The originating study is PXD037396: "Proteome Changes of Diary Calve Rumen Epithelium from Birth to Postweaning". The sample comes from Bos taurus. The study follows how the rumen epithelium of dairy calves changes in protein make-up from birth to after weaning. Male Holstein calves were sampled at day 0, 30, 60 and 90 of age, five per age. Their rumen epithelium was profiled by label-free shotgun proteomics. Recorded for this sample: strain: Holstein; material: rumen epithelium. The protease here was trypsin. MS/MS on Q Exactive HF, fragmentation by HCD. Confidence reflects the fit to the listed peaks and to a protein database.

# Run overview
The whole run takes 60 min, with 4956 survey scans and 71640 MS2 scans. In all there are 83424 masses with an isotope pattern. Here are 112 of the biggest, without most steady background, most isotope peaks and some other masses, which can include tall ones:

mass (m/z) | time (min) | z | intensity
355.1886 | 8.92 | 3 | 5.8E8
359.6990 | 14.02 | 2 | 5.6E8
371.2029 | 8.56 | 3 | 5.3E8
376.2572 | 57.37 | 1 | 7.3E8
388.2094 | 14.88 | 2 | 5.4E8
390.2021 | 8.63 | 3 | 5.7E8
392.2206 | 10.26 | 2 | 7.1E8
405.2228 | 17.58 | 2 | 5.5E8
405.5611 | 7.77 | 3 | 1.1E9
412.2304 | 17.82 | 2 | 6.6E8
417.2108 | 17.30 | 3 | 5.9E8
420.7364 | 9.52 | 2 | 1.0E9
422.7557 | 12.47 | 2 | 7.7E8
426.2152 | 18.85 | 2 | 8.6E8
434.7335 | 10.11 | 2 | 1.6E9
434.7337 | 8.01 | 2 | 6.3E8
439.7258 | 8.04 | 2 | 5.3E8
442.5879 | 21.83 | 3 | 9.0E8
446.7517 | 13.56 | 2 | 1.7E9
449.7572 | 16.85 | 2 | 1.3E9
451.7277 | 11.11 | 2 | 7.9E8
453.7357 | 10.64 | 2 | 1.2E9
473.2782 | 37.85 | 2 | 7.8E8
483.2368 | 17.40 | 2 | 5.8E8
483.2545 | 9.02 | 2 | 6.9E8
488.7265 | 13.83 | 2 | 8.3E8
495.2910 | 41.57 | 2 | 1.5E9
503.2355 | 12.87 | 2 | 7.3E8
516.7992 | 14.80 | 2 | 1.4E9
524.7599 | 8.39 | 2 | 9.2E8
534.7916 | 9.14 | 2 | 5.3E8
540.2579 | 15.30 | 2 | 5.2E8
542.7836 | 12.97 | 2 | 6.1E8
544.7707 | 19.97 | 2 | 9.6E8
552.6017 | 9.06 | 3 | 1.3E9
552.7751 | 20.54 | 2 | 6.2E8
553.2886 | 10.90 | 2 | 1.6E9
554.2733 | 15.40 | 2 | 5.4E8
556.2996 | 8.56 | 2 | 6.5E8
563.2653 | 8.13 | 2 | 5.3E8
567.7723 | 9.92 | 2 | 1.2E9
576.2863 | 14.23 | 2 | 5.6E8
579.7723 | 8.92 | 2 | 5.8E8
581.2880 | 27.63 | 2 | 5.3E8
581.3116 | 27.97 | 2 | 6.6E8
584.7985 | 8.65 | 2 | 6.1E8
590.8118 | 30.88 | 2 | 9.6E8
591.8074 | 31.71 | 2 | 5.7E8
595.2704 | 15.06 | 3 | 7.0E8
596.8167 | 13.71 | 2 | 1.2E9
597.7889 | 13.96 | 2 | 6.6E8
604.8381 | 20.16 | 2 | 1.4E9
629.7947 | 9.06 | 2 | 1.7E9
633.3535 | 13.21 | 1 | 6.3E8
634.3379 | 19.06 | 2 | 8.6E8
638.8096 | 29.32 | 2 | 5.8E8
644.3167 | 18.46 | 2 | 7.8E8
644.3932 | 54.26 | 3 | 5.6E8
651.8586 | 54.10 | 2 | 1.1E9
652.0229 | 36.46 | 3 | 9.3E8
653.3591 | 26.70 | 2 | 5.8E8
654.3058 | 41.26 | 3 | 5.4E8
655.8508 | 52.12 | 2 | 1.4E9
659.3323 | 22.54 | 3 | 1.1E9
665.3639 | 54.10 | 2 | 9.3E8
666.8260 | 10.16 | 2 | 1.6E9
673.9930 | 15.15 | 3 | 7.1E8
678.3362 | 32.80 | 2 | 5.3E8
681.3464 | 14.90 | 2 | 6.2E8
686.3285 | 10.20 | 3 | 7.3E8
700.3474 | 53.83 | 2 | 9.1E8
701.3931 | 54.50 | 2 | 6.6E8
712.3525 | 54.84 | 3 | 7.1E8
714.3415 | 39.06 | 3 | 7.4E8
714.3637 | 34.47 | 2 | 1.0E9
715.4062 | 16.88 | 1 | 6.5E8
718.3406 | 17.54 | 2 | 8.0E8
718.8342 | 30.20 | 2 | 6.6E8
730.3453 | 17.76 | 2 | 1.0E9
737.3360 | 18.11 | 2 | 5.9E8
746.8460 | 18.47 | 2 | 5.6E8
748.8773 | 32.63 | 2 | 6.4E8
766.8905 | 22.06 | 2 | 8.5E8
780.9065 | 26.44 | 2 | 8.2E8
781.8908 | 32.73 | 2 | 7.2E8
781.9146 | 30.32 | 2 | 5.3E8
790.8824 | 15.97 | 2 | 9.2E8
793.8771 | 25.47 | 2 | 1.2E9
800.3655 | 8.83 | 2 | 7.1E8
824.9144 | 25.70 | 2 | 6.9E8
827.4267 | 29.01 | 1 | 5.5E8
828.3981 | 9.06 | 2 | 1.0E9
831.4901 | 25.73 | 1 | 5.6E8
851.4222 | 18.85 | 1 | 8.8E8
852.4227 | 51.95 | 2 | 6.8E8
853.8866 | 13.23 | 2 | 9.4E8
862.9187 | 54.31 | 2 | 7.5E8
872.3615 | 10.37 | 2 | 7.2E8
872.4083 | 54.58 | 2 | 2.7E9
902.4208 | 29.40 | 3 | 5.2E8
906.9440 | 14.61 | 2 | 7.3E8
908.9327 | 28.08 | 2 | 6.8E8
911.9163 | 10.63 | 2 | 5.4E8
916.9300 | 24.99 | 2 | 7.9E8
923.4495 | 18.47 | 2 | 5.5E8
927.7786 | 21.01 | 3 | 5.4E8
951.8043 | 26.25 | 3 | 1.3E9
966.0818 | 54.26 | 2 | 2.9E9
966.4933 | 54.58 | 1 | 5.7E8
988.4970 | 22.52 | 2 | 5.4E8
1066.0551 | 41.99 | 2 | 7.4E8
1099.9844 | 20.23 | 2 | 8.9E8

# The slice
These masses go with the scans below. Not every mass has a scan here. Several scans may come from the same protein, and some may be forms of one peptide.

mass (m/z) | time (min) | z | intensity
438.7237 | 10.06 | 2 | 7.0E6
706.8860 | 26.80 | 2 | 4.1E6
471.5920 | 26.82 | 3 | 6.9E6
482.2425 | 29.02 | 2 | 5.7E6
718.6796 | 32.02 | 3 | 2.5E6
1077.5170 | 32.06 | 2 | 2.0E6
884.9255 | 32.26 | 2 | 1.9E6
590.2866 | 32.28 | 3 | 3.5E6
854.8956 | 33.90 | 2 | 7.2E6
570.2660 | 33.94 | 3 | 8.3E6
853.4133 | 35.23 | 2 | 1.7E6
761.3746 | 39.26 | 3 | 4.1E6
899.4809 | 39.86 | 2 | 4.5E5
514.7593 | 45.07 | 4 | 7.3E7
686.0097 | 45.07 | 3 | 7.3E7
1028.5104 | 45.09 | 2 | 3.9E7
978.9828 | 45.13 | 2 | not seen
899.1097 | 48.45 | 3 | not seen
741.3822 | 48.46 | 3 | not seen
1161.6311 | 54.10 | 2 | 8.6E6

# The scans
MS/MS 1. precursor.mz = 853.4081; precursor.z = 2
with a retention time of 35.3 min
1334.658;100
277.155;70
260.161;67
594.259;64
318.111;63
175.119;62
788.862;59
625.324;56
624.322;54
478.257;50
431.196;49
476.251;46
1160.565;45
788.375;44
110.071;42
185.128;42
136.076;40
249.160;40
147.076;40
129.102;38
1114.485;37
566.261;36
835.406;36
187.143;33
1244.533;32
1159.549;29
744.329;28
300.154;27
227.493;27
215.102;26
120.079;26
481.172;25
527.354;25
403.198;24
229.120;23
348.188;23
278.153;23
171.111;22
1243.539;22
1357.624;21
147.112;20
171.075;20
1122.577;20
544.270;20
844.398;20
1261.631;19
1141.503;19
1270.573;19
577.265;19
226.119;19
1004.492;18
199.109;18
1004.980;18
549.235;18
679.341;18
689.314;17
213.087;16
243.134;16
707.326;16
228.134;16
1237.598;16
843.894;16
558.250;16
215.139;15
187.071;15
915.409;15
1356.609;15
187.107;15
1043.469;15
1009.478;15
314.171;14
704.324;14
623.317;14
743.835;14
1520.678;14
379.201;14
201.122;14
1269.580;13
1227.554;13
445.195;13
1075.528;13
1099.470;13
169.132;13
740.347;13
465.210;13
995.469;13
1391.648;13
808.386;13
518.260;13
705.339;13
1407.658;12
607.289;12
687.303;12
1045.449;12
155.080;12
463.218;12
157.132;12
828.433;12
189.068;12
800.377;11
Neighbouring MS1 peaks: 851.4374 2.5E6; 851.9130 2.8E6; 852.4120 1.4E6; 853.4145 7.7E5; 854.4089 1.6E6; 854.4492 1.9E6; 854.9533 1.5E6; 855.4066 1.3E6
Explained peaks: 175.119 y1, 110.071 H immonium, 185.128 b2, 136.076 Y immonium, 1114.485 y9, 1244.533 y10+i, 348.188 b3, 1243.539 y10, 1357.624 y11+i, 844.398 precursor-NH3(2+)+i, 549.235 y9-NH3(2+), 843.894 precursor-NH3(2+), 558.250 y4, 1356.609 y11, 1043.469 y8, 157.132 a2, 800.377 y6
Sequence: IAYLEAENLEMHDR picked at isotope +2
ID confidence: 90%
Also possible: none
Protein: Tuftelin (TUFT1, P27628)

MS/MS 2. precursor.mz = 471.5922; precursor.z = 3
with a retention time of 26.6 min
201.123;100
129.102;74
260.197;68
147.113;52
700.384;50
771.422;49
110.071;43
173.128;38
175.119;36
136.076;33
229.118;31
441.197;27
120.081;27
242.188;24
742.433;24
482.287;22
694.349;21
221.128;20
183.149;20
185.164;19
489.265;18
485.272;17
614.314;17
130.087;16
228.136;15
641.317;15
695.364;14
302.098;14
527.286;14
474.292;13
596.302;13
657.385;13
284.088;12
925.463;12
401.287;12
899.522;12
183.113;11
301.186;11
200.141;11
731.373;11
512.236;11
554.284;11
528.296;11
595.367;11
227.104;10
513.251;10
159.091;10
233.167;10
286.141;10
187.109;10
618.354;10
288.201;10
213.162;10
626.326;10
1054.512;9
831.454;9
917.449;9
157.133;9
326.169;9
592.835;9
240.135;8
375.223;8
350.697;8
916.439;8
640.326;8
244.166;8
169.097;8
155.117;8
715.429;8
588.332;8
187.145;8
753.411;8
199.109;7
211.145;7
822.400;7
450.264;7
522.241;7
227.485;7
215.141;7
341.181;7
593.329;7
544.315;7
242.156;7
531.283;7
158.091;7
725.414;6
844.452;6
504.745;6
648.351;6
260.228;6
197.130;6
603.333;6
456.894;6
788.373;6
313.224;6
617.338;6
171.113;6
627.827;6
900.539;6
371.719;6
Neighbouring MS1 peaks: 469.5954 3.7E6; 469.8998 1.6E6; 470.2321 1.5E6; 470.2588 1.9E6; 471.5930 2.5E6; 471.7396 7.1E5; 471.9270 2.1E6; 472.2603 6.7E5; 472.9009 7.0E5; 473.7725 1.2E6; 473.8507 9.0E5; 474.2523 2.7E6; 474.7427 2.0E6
Explained peaks: 201.123 a2, 129.102 y1-H2O, 260.197 y2, 147.113 y1, 700.384 y6, 771.422 y7, 229.118 b2, 441.197 PEVD internal, 242.188 y2-H2O, 130.087 y1-NH3, 695.364 b7-H2O, 302.098 EGD internal, 474.292 y4, 284.088 EGD-H2O internal, 899.522 y8, 554.284 PEVDI internal, 286.141 b3, 326.169 PEV internal, 592.835 y11(2+), 375.223 y3, 350.697 y6(2+), 753.411 y7-H2O, 450.264 y8(2+), 648.351 y12-H2O(2+), 603.333 y5, 313.224 LKA internal
Sequence: VEGDLKAPEVDIK
ID confidence: 99%
Also possible: none
Protein: AHNAK nucleoprotein (AHNAK, A0A3Q1NE82)

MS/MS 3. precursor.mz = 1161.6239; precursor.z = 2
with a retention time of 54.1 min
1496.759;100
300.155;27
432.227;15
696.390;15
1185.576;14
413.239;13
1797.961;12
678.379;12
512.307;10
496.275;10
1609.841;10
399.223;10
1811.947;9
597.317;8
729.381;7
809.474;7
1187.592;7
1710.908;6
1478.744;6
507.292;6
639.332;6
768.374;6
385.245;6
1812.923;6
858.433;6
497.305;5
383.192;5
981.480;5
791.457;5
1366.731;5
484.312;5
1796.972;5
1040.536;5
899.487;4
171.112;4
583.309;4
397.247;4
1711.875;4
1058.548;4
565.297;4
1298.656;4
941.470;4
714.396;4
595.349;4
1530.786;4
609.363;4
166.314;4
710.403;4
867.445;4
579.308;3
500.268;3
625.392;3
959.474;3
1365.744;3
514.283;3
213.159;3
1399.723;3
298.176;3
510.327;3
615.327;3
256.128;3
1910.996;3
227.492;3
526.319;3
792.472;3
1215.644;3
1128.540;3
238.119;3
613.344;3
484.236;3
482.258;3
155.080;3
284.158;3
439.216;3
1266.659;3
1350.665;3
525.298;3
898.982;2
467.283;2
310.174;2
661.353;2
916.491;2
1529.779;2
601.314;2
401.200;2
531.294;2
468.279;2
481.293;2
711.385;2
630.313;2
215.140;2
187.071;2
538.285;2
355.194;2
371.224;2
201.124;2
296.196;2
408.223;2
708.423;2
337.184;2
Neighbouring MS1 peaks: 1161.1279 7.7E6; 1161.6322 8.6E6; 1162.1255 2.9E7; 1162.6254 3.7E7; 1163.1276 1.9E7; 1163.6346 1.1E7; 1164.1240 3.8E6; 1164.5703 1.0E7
Explained peaks: 432.227 y4, 1797.961 y18, 507.292 b6-H2O, 497.305 a6, 899.487 y18(2+), 1530.786 y15, 256.128 b3, 1910.996 y19, 792.472 b9, 1215.644 y12, 238.119 b3-H2O, 155.080 b2, 525.298 b6, 916.491 y9, 531.294 y5, 355.194 b4, 337.184 b4-H2O
Sequence: GPTVGLPGISVQ[Deamidated]GLEGSLQVPGMK
ID confidence: 70%
Also possible: GPTVGLPGISVQGLEGSLQVPGMK picked at isotope +1 (confidence 15%)
Protein: AHNAK nucleoprotein (AHNAK, A0A3Q1NE82)

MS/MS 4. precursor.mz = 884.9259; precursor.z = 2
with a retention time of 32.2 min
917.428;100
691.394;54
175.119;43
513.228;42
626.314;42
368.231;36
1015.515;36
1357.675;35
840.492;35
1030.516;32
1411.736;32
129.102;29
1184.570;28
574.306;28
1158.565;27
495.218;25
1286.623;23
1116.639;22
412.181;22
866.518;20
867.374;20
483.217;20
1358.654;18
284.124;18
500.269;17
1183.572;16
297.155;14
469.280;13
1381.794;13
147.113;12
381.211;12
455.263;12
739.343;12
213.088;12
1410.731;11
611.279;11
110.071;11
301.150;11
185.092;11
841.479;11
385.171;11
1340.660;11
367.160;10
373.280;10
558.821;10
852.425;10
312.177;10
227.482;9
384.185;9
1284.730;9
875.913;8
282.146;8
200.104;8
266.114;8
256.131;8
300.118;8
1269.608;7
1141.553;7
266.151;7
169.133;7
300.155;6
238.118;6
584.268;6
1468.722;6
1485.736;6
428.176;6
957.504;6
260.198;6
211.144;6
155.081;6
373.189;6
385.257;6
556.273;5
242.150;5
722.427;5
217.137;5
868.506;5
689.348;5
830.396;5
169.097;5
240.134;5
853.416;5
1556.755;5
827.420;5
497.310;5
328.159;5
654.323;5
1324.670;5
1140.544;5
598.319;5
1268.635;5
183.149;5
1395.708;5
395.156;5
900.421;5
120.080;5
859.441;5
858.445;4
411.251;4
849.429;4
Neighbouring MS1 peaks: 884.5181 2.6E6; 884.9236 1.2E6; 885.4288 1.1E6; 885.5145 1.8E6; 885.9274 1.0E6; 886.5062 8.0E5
Explained peaks: 917.428 y7, 175.119 y1, 1357.675 y11, 1030.516 y8, 574.306 y4, 1158.565 y9, 1286.623 y10, 412.181 b4, 483.217 b5, 284.124 b3, 297.155 PAQ internal, 739.343 b7, 213.088 b2, 611.279 b6, 110.071 H immonium, 185.092 a2, 1340.660 y11-NH3, 852.425 b8, 312.177 y2, 384.185 a4, 875.913 precursor-H2O(2+), 266.114 b3-H2O, 256.131 a3, 1269.608 y10-NH3, 1141.553 y9-NH3, 1468.722 y12-NH3, 1485.736 y12, 689.348 y5, 1556.755 y13, 827.420 y14(2+), 1140.544 y9-H2O, 1268.635 y10-H2O, 395.156 b4-NH3, 411.251 y3
Sequence: DPAQAQQLPMDYVHR
ID confidence: 99%
Also possible: none
Protein: Phenylalanine--tRNA ligase alpha subunit (FARSA, A7MBD4)

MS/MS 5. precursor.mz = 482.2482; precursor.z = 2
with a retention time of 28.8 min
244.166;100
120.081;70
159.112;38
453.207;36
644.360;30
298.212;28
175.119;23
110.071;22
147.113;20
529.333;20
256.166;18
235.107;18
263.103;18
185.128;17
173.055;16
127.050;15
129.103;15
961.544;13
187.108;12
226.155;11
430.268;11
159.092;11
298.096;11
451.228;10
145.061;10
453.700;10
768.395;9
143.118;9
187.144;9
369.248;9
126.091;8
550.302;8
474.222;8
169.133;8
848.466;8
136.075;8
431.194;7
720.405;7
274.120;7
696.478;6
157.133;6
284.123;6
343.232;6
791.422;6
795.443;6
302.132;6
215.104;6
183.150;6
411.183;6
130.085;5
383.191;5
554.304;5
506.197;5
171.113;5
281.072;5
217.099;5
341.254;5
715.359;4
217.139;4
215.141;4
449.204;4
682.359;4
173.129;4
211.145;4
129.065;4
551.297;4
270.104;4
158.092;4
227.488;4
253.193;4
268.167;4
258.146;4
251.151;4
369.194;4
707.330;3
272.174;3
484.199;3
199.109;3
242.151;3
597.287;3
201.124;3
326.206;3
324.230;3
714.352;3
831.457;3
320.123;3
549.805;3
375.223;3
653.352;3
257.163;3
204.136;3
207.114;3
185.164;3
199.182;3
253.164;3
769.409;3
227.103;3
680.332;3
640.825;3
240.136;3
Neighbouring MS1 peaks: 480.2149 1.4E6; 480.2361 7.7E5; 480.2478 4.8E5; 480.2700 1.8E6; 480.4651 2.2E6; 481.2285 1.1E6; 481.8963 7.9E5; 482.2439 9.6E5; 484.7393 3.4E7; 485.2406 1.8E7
Explained peaks: 244.166 y2, 120.081 F immonium, 644.360 y6, 147.113 y1, 529.333 y5, 256.166 y5-H2O(2+), 173.055 b2, 129.103 y1-H2O, 226.155 y2-H2O, 430.268 y4, 145.061 a2, 284.123 DVS-H2O internal, 343.232 y3, 791.422 y7, 302.132 DVS internal, 130.085 y1-NH3, 449.204 FDVS internal, 326.206 y3-NH3, 320.123 b3
Sequence: GDFDVSVPK
ID confidence: 90%
Also possible: none
Protein: AHNAK nucleoprotein (AHNAK, A0A3Q1NE82)

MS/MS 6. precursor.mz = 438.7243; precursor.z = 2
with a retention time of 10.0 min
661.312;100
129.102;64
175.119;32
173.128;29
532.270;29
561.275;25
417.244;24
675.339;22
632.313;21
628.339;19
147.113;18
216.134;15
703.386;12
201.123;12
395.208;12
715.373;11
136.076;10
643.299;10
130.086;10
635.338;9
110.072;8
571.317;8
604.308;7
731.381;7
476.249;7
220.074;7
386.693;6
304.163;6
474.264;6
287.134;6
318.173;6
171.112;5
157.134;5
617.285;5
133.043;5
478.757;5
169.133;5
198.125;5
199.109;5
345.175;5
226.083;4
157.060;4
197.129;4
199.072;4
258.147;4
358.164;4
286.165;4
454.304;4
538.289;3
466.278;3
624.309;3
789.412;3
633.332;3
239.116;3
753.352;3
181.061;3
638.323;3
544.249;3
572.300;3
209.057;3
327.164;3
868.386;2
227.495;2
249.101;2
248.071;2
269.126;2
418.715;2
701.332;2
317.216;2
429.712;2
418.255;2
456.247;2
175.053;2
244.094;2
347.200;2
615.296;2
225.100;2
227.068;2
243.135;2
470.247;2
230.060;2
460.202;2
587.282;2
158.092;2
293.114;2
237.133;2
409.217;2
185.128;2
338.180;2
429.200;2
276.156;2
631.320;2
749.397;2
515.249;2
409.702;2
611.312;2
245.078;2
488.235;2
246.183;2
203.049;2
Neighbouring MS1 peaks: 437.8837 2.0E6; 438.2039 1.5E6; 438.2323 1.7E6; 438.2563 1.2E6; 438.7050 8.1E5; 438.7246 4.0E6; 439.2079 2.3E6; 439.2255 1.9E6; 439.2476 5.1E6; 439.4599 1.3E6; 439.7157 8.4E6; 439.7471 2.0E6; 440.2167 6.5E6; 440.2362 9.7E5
Explained peaks: 661.312 y5, 175.119 y1, 532.270 y4, 417.244 y3, 216.134 b2, 643.299 y5-H2O, 304.163 y2, 287.134 y2-NH3, 198.125 b2-H2O, 199.109 b2-NH3, 345.175 b3, 327.164 b3-H2O, 460.202 b4, 158.092 y1-NH3, 515.249 y4-NH3
Sequence: KSEDLER
ID confidence: 55%
Also possible: KSDELER (confidence 15%)
Another precursor seems to contribute: C[Carbamidomethyl]SGPGLER, 2+, precursor 438.20. Ions: 248.071 b2, 474.264 y4, 571.317 y5, 628.339 y6, 715.373 y7

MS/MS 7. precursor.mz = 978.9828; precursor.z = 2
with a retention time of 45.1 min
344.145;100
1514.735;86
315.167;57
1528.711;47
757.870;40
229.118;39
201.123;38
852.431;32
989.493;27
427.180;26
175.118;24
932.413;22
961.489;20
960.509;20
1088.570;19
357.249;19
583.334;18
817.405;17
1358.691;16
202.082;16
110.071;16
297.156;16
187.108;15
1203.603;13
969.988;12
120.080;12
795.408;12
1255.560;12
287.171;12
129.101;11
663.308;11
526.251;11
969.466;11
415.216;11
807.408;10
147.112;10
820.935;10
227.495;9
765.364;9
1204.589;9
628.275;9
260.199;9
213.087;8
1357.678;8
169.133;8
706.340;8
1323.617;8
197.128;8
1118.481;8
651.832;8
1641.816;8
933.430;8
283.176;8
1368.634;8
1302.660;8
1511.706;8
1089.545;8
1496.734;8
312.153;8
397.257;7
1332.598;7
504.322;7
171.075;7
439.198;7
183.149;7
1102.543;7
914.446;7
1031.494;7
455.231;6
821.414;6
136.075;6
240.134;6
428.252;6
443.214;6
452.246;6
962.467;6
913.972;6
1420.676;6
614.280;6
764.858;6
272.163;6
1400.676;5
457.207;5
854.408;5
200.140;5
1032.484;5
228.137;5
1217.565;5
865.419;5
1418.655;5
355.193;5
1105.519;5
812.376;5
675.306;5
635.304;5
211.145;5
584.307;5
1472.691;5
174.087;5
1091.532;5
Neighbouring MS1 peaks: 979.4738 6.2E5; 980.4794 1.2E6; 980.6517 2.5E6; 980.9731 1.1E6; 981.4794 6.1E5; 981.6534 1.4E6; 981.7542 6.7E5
Explained peaks: 344.145 b3, 1514.735 y13, 757.870 y13(2+), 229.118 b2, 201.123 a2, 852.431 y7, 989.493 y8, 427.180 DVPD internal, 1088.570 y9, 583.334 y4, 110.071 H immonium, 1203.603 y10, 795.408 y6, 129.101 y1-H2O, 663.308 PDVDVH internal, 526.251 PDVDV internal, 415.216 a4, 807.408 y14(2+), 147.112 y1, 260.199 y2, 213.087 PD internal, 169.133 VP-CO internal, 197.128 VP internal, 651.832 y11(2+), 1302.660 y11, 1496.734 y13-H2O, 312.153 DVP internal, 397.257 y3, 443.214 b4, 1400.676 y12-NH3, 1105.519 b10
Sequence: DIDVPDVDVHGPDWHLK
ID confidence: 99%
Also possible: none
Protein: AHNAK nucleoprotein (AHNAK, A0A3Q1NE82)

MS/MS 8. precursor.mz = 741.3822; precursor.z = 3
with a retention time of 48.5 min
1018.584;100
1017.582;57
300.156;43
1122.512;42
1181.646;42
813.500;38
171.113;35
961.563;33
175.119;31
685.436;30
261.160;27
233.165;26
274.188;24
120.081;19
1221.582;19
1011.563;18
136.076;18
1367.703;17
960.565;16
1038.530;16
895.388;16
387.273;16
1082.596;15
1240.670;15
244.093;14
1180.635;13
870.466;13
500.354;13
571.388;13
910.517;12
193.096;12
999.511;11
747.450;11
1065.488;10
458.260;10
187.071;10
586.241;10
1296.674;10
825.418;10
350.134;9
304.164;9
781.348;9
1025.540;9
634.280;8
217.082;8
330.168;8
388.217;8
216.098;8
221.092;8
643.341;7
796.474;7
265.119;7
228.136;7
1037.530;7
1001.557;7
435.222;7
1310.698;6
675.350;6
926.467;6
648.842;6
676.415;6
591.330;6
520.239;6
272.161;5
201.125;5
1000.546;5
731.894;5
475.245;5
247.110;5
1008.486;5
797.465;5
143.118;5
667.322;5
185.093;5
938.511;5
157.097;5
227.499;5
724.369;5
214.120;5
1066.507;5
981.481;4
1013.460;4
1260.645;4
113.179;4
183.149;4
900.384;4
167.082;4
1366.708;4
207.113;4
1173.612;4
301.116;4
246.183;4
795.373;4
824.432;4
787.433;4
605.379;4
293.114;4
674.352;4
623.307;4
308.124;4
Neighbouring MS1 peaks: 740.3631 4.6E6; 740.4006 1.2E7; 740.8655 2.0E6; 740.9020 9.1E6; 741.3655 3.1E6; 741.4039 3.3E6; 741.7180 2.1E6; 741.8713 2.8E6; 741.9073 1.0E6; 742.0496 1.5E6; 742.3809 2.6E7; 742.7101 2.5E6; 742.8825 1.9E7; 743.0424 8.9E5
Explained peaks: 870.466 y9, 999.511 y10, 458.260 y4, 586.241 b7, 1296.674 y13, 643.341 y6, 926.467 b10, 648.842 y13(2+), 246.183 y2
Sequence: VDGGGAEVQLPSLEGGLNAPDVK
ID confidence: 90%
Also possible: none
Protein: AHNAK nucleoprotein (AHNAK, A0A3Q1NE82)
Another precursor seems to contribute: LGEYGFQNALIVR, 2+, precursor 740.40. Ions: 171.113 b2, 175.119 y1, 274.188 y2, 300.156 b3, 387.273 y3, 500.354 y4, 520.239 b5, 571.388 y5, 685.436 y6, 960.565 y8, 1017.582 y9, 1366.708 y12

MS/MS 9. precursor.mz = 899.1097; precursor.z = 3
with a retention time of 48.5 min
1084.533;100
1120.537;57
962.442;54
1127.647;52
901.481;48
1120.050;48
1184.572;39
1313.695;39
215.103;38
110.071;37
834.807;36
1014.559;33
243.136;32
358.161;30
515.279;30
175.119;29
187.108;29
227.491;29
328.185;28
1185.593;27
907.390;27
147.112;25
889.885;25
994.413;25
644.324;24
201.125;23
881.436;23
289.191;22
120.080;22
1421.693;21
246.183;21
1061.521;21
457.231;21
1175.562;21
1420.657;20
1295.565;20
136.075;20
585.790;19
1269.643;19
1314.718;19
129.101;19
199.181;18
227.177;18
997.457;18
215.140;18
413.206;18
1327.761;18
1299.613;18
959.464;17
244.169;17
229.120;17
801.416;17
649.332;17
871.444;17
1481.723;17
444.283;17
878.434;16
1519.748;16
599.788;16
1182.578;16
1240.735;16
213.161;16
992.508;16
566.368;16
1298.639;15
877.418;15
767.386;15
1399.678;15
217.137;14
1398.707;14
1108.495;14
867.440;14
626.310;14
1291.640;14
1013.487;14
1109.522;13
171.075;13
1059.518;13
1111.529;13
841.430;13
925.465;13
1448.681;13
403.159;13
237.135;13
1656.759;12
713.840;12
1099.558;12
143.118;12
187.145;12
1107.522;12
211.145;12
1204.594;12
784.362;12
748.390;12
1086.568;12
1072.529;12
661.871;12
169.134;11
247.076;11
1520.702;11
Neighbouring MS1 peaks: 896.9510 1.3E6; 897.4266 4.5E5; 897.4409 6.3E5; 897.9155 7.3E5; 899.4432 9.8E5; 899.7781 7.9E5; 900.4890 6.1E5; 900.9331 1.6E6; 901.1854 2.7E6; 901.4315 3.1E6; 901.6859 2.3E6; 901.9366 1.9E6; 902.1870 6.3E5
Explained peaks: 1084.533 y20(2+), 962.442 b9, 1120.050 y21(2+), 1184.572 y22(2+), 215.103 b2, 110.071 H immonium, 358.161 DLE internal, 515.279 y5, 187.108 a2, 328.185 b3, 147.112 y1, 644.324 y6, 246.183 y2, 1061.521 b10, 457.231 b4, 1175.562 y22-H2O(2+), 1269.643 y12, 129.101 y1-H2O, 413.206 VESP internal, 649.332 b12(2+), 871.444 y8, 599.788 b11(2+), 1182.578 y11, 1298.639 y24(2+), 867.440 y16(2+), 626.310 y6-H2O, 1111.529 y21-NH3(2+), 713.840 b13(2+)
Sequence: VDLEAPSLDVHVESPDVNIEGPDVK, carrying a sodium ion in place of a proton (+21.982 Da) at an undetermined site
ID confidence: 90%
Also possible: none
Protein: AHNAK nucleoprotein (AHNAK, A0A3Q1NE82)

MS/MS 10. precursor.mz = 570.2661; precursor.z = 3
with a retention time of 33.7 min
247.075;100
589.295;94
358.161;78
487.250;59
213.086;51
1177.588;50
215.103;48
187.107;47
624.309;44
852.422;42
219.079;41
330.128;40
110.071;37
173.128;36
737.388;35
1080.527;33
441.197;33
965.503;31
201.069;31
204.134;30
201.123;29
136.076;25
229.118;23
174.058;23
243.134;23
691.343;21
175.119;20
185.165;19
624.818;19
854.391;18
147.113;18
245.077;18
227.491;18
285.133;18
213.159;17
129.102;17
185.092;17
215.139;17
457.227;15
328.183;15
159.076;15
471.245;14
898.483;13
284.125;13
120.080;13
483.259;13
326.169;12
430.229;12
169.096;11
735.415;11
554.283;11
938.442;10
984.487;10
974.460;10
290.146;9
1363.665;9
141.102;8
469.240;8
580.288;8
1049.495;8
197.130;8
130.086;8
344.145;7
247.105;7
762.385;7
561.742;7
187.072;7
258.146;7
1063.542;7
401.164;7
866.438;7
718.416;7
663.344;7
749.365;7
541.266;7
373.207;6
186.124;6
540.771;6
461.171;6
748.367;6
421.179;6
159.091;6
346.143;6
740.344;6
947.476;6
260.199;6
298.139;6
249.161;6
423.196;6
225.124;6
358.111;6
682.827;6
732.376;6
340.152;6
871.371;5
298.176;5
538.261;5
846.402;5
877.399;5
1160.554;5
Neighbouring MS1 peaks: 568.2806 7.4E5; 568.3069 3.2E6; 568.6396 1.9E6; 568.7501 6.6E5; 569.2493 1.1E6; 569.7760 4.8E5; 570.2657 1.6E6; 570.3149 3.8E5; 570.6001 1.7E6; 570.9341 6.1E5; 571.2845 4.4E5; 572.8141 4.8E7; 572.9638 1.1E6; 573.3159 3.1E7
Explained peaks: 247.075 b2, 589.295 y11(2+), 487.250 y5, 213.086 PD internal, 1177.588 y11, 215.103 DV internal, 187.107 y2-NH3, 624.309 y6, 852.422 y8, 219.079 a2, 330.128 DVD internal, 110.071 H immonium, 737.388 y7, 1080.527 y10, 441.197 PDID internal, 965.503 y9, 204.134 y2, 201.123 DI-CO internal, 229.118 DI internal, 691.343 PDIDIH internal, 624.818 y12(2+), 147.113 y1, 129.102 y1-H2O, 185.092 PD-CO internal, 457.227 DIDI internal, 159.076 DA-CO internal, 284.125 DAP internal, 483.259 y9(2+), 326.169 PDI internal, 430.229 y4, 169.096 AP internal, 554.283 PDIDI internal, 1363.665 y13, 141.102 AP-CO internal, 469.240 y5-H2O, 580.288 y11-H2O(2+), 130.086 y1-NH3, 344.145 DID internal, 187.072 DA internal, 401.164 DVDA internal, 186.124 y2-H2O, 540.771 y10(2+), 461.171 b4, 421.179 HGPE internal, 346.143 b3, 423.196 DIHG internal, 1160.554 y11-NH3
Sequence: MDVDAPDIDIHGPEGK
ID confidence: 99%
Also possible: none
Protein: AHNAK nucleoprotein (AHNAK, A0A3Q1NE82)

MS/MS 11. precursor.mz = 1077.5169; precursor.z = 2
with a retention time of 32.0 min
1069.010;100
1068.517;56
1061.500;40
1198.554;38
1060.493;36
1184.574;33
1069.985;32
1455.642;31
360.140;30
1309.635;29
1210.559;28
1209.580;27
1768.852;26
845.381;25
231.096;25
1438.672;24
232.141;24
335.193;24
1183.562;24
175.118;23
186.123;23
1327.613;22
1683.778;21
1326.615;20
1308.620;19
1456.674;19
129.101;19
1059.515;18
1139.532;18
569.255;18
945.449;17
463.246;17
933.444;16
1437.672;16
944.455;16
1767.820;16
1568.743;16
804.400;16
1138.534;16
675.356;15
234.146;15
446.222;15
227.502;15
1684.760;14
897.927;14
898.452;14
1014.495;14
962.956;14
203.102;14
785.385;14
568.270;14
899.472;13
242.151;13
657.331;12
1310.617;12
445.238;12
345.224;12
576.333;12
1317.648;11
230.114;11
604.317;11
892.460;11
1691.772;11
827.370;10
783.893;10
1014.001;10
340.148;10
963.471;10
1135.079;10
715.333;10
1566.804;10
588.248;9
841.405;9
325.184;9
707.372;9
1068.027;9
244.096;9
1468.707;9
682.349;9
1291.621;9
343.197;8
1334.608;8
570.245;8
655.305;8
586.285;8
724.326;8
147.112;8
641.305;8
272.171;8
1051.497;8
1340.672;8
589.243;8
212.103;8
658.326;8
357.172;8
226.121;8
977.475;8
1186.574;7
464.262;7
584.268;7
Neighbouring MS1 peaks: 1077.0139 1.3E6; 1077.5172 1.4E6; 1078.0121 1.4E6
Explained peaks: 1069.010 precursor-NH3(2+), 1068.517 precursor-H2O(2+), 1061.500 y9, 1198.554 y10, 1455.642 y12, 1438.672 y12-H2O+i, 232.141 y2, 175.118 y1, 1327.613 y11+i, 1683.778 y14, 1326.615 y11, 1308.620 y11-H2O, 569.255 b5-NH3, 933.444 y8, 1437.672 y12-H2O, 1568.743 y13, 804.400 y7, 675.356 y6, 962.956 y16(2+), 568.270 b5-H2O, 345.224 y3, 230.114 b2, 604.317 y5, 325.184 b3-H2O, 682.349 b6-NH3, 343.197 b3, 655.305 y11-NH3(2+), 586.285 b5, 212.103 b2-H2O, 658.326 y6-NH3
Sequence: QTLQDIEQHQEEAC[Carbamidomethyl]VIGR
ID confidence: 99%
Also possible: none
Protein: Trifunctional purine biosynthetic protein adenosine-3 (GART, Q59A32)

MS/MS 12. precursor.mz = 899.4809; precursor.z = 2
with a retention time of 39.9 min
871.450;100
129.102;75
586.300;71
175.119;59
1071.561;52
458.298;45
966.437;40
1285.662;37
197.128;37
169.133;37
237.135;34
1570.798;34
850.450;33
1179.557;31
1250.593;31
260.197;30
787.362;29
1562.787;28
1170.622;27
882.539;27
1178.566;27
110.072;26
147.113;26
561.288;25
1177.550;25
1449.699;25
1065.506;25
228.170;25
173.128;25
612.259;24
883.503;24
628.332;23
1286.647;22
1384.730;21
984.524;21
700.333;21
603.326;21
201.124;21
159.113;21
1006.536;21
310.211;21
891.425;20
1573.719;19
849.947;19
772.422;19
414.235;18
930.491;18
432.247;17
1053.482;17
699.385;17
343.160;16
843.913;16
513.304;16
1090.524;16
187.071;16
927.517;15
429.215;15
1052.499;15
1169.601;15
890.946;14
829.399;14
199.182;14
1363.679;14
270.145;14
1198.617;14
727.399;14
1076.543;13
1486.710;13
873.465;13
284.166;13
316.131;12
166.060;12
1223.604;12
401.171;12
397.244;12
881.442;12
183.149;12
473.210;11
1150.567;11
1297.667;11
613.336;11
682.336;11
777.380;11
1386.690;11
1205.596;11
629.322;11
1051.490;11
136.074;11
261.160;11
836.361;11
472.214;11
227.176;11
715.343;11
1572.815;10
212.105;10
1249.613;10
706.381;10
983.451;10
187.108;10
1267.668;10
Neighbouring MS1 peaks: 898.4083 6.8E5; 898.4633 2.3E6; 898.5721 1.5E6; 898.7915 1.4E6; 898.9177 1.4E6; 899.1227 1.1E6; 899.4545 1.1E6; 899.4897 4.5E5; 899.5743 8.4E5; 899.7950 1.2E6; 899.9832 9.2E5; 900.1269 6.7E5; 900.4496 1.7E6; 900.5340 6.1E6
Explained peaks: 871.450 y8, 129.102 y1-H2O, 1071.561 y10, 1285.662 y12, 1570.798 y15, 850.450 y16(2+)+i, 260.197 y2, 1170.622 y11, 147.113 y1, 561.288 y5, 228.170 b2, 612.259 PNVEGD internal, 628.332 b6, 1384.730 y13, 984.524 y9, 849.947 y16(2+), 414.235 b4, 432.247 y4, 343.160 NVE internal, 513.304 b5, 927.517 b9, 727.399 b7, 397.244 VSLP internal, 777.380 y15-NH3(2+)
Sequence: VKGEVDVSLPNVEGDLK
ID confidence: 99%
Also possible: none
Protein: AHNAK nucleoprotein (AHNAK, A0A3Q1NE82)

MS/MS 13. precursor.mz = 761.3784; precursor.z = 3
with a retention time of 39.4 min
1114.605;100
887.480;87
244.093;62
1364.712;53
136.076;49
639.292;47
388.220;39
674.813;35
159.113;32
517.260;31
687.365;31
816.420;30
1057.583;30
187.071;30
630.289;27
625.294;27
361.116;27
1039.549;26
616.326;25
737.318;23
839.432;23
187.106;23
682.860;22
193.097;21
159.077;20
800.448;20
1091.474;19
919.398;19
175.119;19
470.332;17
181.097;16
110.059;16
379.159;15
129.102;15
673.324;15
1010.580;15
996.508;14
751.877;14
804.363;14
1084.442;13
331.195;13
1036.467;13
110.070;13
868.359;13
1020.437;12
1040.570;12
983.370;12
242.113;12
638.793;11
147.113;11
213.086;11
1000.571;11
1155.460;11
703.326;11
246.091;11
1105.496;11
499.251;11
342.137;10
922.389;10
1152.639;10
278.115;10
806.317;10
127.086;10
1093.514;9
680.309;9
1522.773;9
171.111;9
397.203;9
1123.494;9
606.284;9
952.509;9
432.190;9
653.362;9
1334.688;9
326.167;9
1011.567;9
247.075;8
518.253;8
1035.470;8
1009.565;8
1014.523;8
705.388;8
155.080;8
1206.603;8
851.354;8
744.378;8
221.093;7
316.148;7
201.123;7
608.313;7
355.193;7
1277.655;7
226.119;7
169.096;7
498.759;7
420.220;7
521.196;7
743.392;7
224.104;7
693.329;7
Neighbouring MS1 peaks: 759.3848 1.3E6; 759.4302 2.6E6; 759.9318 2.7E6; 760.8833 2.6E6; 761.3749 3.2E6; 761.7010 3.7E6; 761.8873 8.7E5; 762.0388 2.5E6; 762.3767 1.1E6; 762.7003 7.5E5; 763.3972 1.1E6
Explained peaks: 1364.712 y13, 361.116 b4, 1039.549 y10, 839.432 y8, 682.860 y13(2+), 129.102 y1-H2O, 110.070 H immonium, 147.113 y1, 246.091 b3, 1152.639 y11, 1522.773 y15, 952.509 y9, 653.362 y6, 420.220 y8(2+)
Sequence: GGMDVSGGVSAPDISLGEGHVNVK
ID confidence: 90%
Also possible: none
Protein: AHNAK nucleoprotein (AHNAK, A0A3Q1NE82)
Another precursor seems to contribute: DAGYGGISLAVEGPSK, 2+, precursor 760.88. Ions: 187.071 b2, 244.093 b3, 331.195 y3, 388.220 y4, 517.260 y5, 521.196 b6, 616.326 y6, 687.365 y7, 800.448 y8, 887.480 y9, 1057.583 y11, 1114.605 y12, 1334.688 y14

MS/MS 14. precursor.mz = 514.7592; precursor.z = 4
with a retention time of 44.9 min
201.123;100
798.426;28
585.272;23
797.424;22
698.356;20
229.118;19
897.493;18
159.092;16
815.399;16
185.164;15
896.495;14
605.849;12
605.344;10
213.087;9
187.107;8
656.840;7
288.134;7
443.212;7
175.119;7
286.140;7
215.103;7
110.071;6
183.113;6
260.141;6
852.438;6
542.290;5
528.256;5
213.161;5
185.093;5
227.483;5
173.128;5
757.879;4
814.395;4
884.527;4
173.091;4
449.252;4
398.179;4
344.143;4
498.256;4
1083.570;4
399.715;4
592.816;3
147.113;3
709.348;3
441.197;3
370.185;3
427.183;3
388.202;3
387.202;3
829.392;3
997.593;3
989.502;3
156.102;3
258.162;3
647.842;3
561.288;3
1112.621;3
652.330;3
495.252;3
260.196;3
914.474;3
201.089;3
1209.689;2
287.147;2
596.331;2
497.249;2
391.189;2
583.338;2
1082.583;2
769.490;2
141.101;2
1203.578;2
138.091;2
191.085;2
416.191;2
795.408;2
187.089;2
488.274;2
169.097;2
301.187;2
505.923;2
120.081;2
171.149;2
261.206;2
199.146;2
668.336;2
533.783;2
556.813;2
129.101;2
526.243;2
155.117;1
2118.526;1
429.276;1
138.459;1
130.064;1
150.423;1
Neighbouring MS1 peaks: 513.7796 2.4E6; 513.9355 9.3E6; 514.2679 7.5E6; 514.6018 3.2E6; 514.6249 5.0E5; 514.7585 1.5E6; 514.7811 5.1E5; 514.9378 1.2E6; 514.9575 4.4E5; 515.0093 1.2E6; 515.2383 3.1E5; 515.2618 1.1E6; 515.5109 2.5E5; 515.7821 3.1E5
Against scan 7, the neutral mass is about 99.06 Da heavier. The peaks in common include that scan's y1, y2, y4, y6, y7, y8, y10 and y13(2+). Shifted by that mass: that scan's b3 to 443.212 (b4 here).
Explained peaks: 698.356 y5, 159.092 W immonium, 187.107 a2, 443.212 b4, 215.103 b2, 110.071 H immonium, 852.438 y7, 542.290 b5, 757.879 y13(2+), 147.113 y1, 709.348 y12(2+), 989.502 y8, 495.252 y8(2+), 260.196 y2, 583.338 y4, 1203.578 y10, 795.408 y6, 129.101 y1-H2O
Sequence: VDIDVPDVDVHGPDWHLK
ID confidence: 99%
Also possible: none
Protein: AHNAK nucleoprotein (AHNAK, A0A3Q1NE82)
Another precursor seems to contribute: DLGATWVVLGHSER, 3+, precursor 513.93. Ions: 175.119 y1, 229.118 b2, 286.140 b3, 528.256 y4, 585.272 y5, 797.424 y7, 896.495 y8, 1082.583 y9

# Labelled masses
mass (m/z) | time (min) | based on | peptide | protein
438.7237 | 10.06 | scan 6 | KSEDLER (uncertain) | -
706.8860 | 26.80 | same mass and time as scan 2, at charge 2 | VEGDLKAPEVDIK | AHNAK
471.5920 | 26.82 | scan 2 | VEGDLKAPEVDIK | AHNAK
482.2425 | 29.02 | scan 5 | GDFDVSVPK | AHNAK
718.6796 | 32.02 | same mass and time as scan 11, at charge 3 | QTLQDIEQHQEEAC[Carbamidomethyl]VIGR | GART
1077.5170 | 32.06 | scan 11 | QTLQDIEQHQEEAC[Carbamidomethyl]VIGR | GART
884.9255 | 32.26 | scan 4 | DPAQAQQLPMDYVHR | FARSA
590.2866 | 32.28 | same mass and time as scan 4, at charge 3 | DPAQAQQLPMDYVHR | FARSA
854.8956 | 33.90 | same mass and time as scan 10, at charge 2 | MDVDAPDIDIHGPEGK | AHNAK
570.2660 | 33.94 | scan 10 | MDVDAPDIDIHGPEGK | AHNAK
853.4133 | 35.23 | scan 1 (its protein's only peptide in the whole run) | IAYLEAENLEMHDR picked at isotope +2 | TUFT1 (rests on one peptide)
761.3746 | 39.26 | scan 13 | GGMDVSGGVSAPDISLGEGHVNVK | AHNAK
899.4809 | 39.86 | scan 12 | VKGEVDVSLPNVEGDLK | AHNAK
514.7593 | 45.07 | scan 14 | VDIDVPDVDVHGPDWHLK | AHNAK
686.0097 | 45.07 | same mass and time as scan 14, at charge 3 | VDIDVPDVDVHGPDWHLK | AHNAK
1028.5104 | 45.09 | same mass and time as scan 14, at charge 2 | VDIDVPDVDVHGPDWHLK | AHNAK
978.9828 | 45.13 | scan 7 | DIDVPDVDVHGPDWHLK | AHNAK
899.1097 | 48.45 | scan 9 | VDLEAPSLDVHVESPDVNIEGPDVK with a sodium ion in place of a proton (+21.982 Da); the site is not settled | AHNAK
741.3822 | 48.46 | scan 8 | VDGGGAEVQLPSLEGGLNAPDVK | AHNAK
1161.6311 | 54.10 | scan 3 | GPTVGLPGISVQ[Deamidated]GLEGSLQVPGMK (uncertain) | AHNAK

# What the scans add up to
- Scans 2, 3, 5, 7, 8, 9, 10, 12, 13 and 14: 10 peptides of AHNAK nucleoprotein (AHNAK, A0A3Q1NE82). These scans cover residues 2928-2945, 3029-3045, 3056-3071, 3768-3780, 4607-4615, 4691-4715, 4992-5014, 5225-5248 and 5318-5341 of its 5640 residues.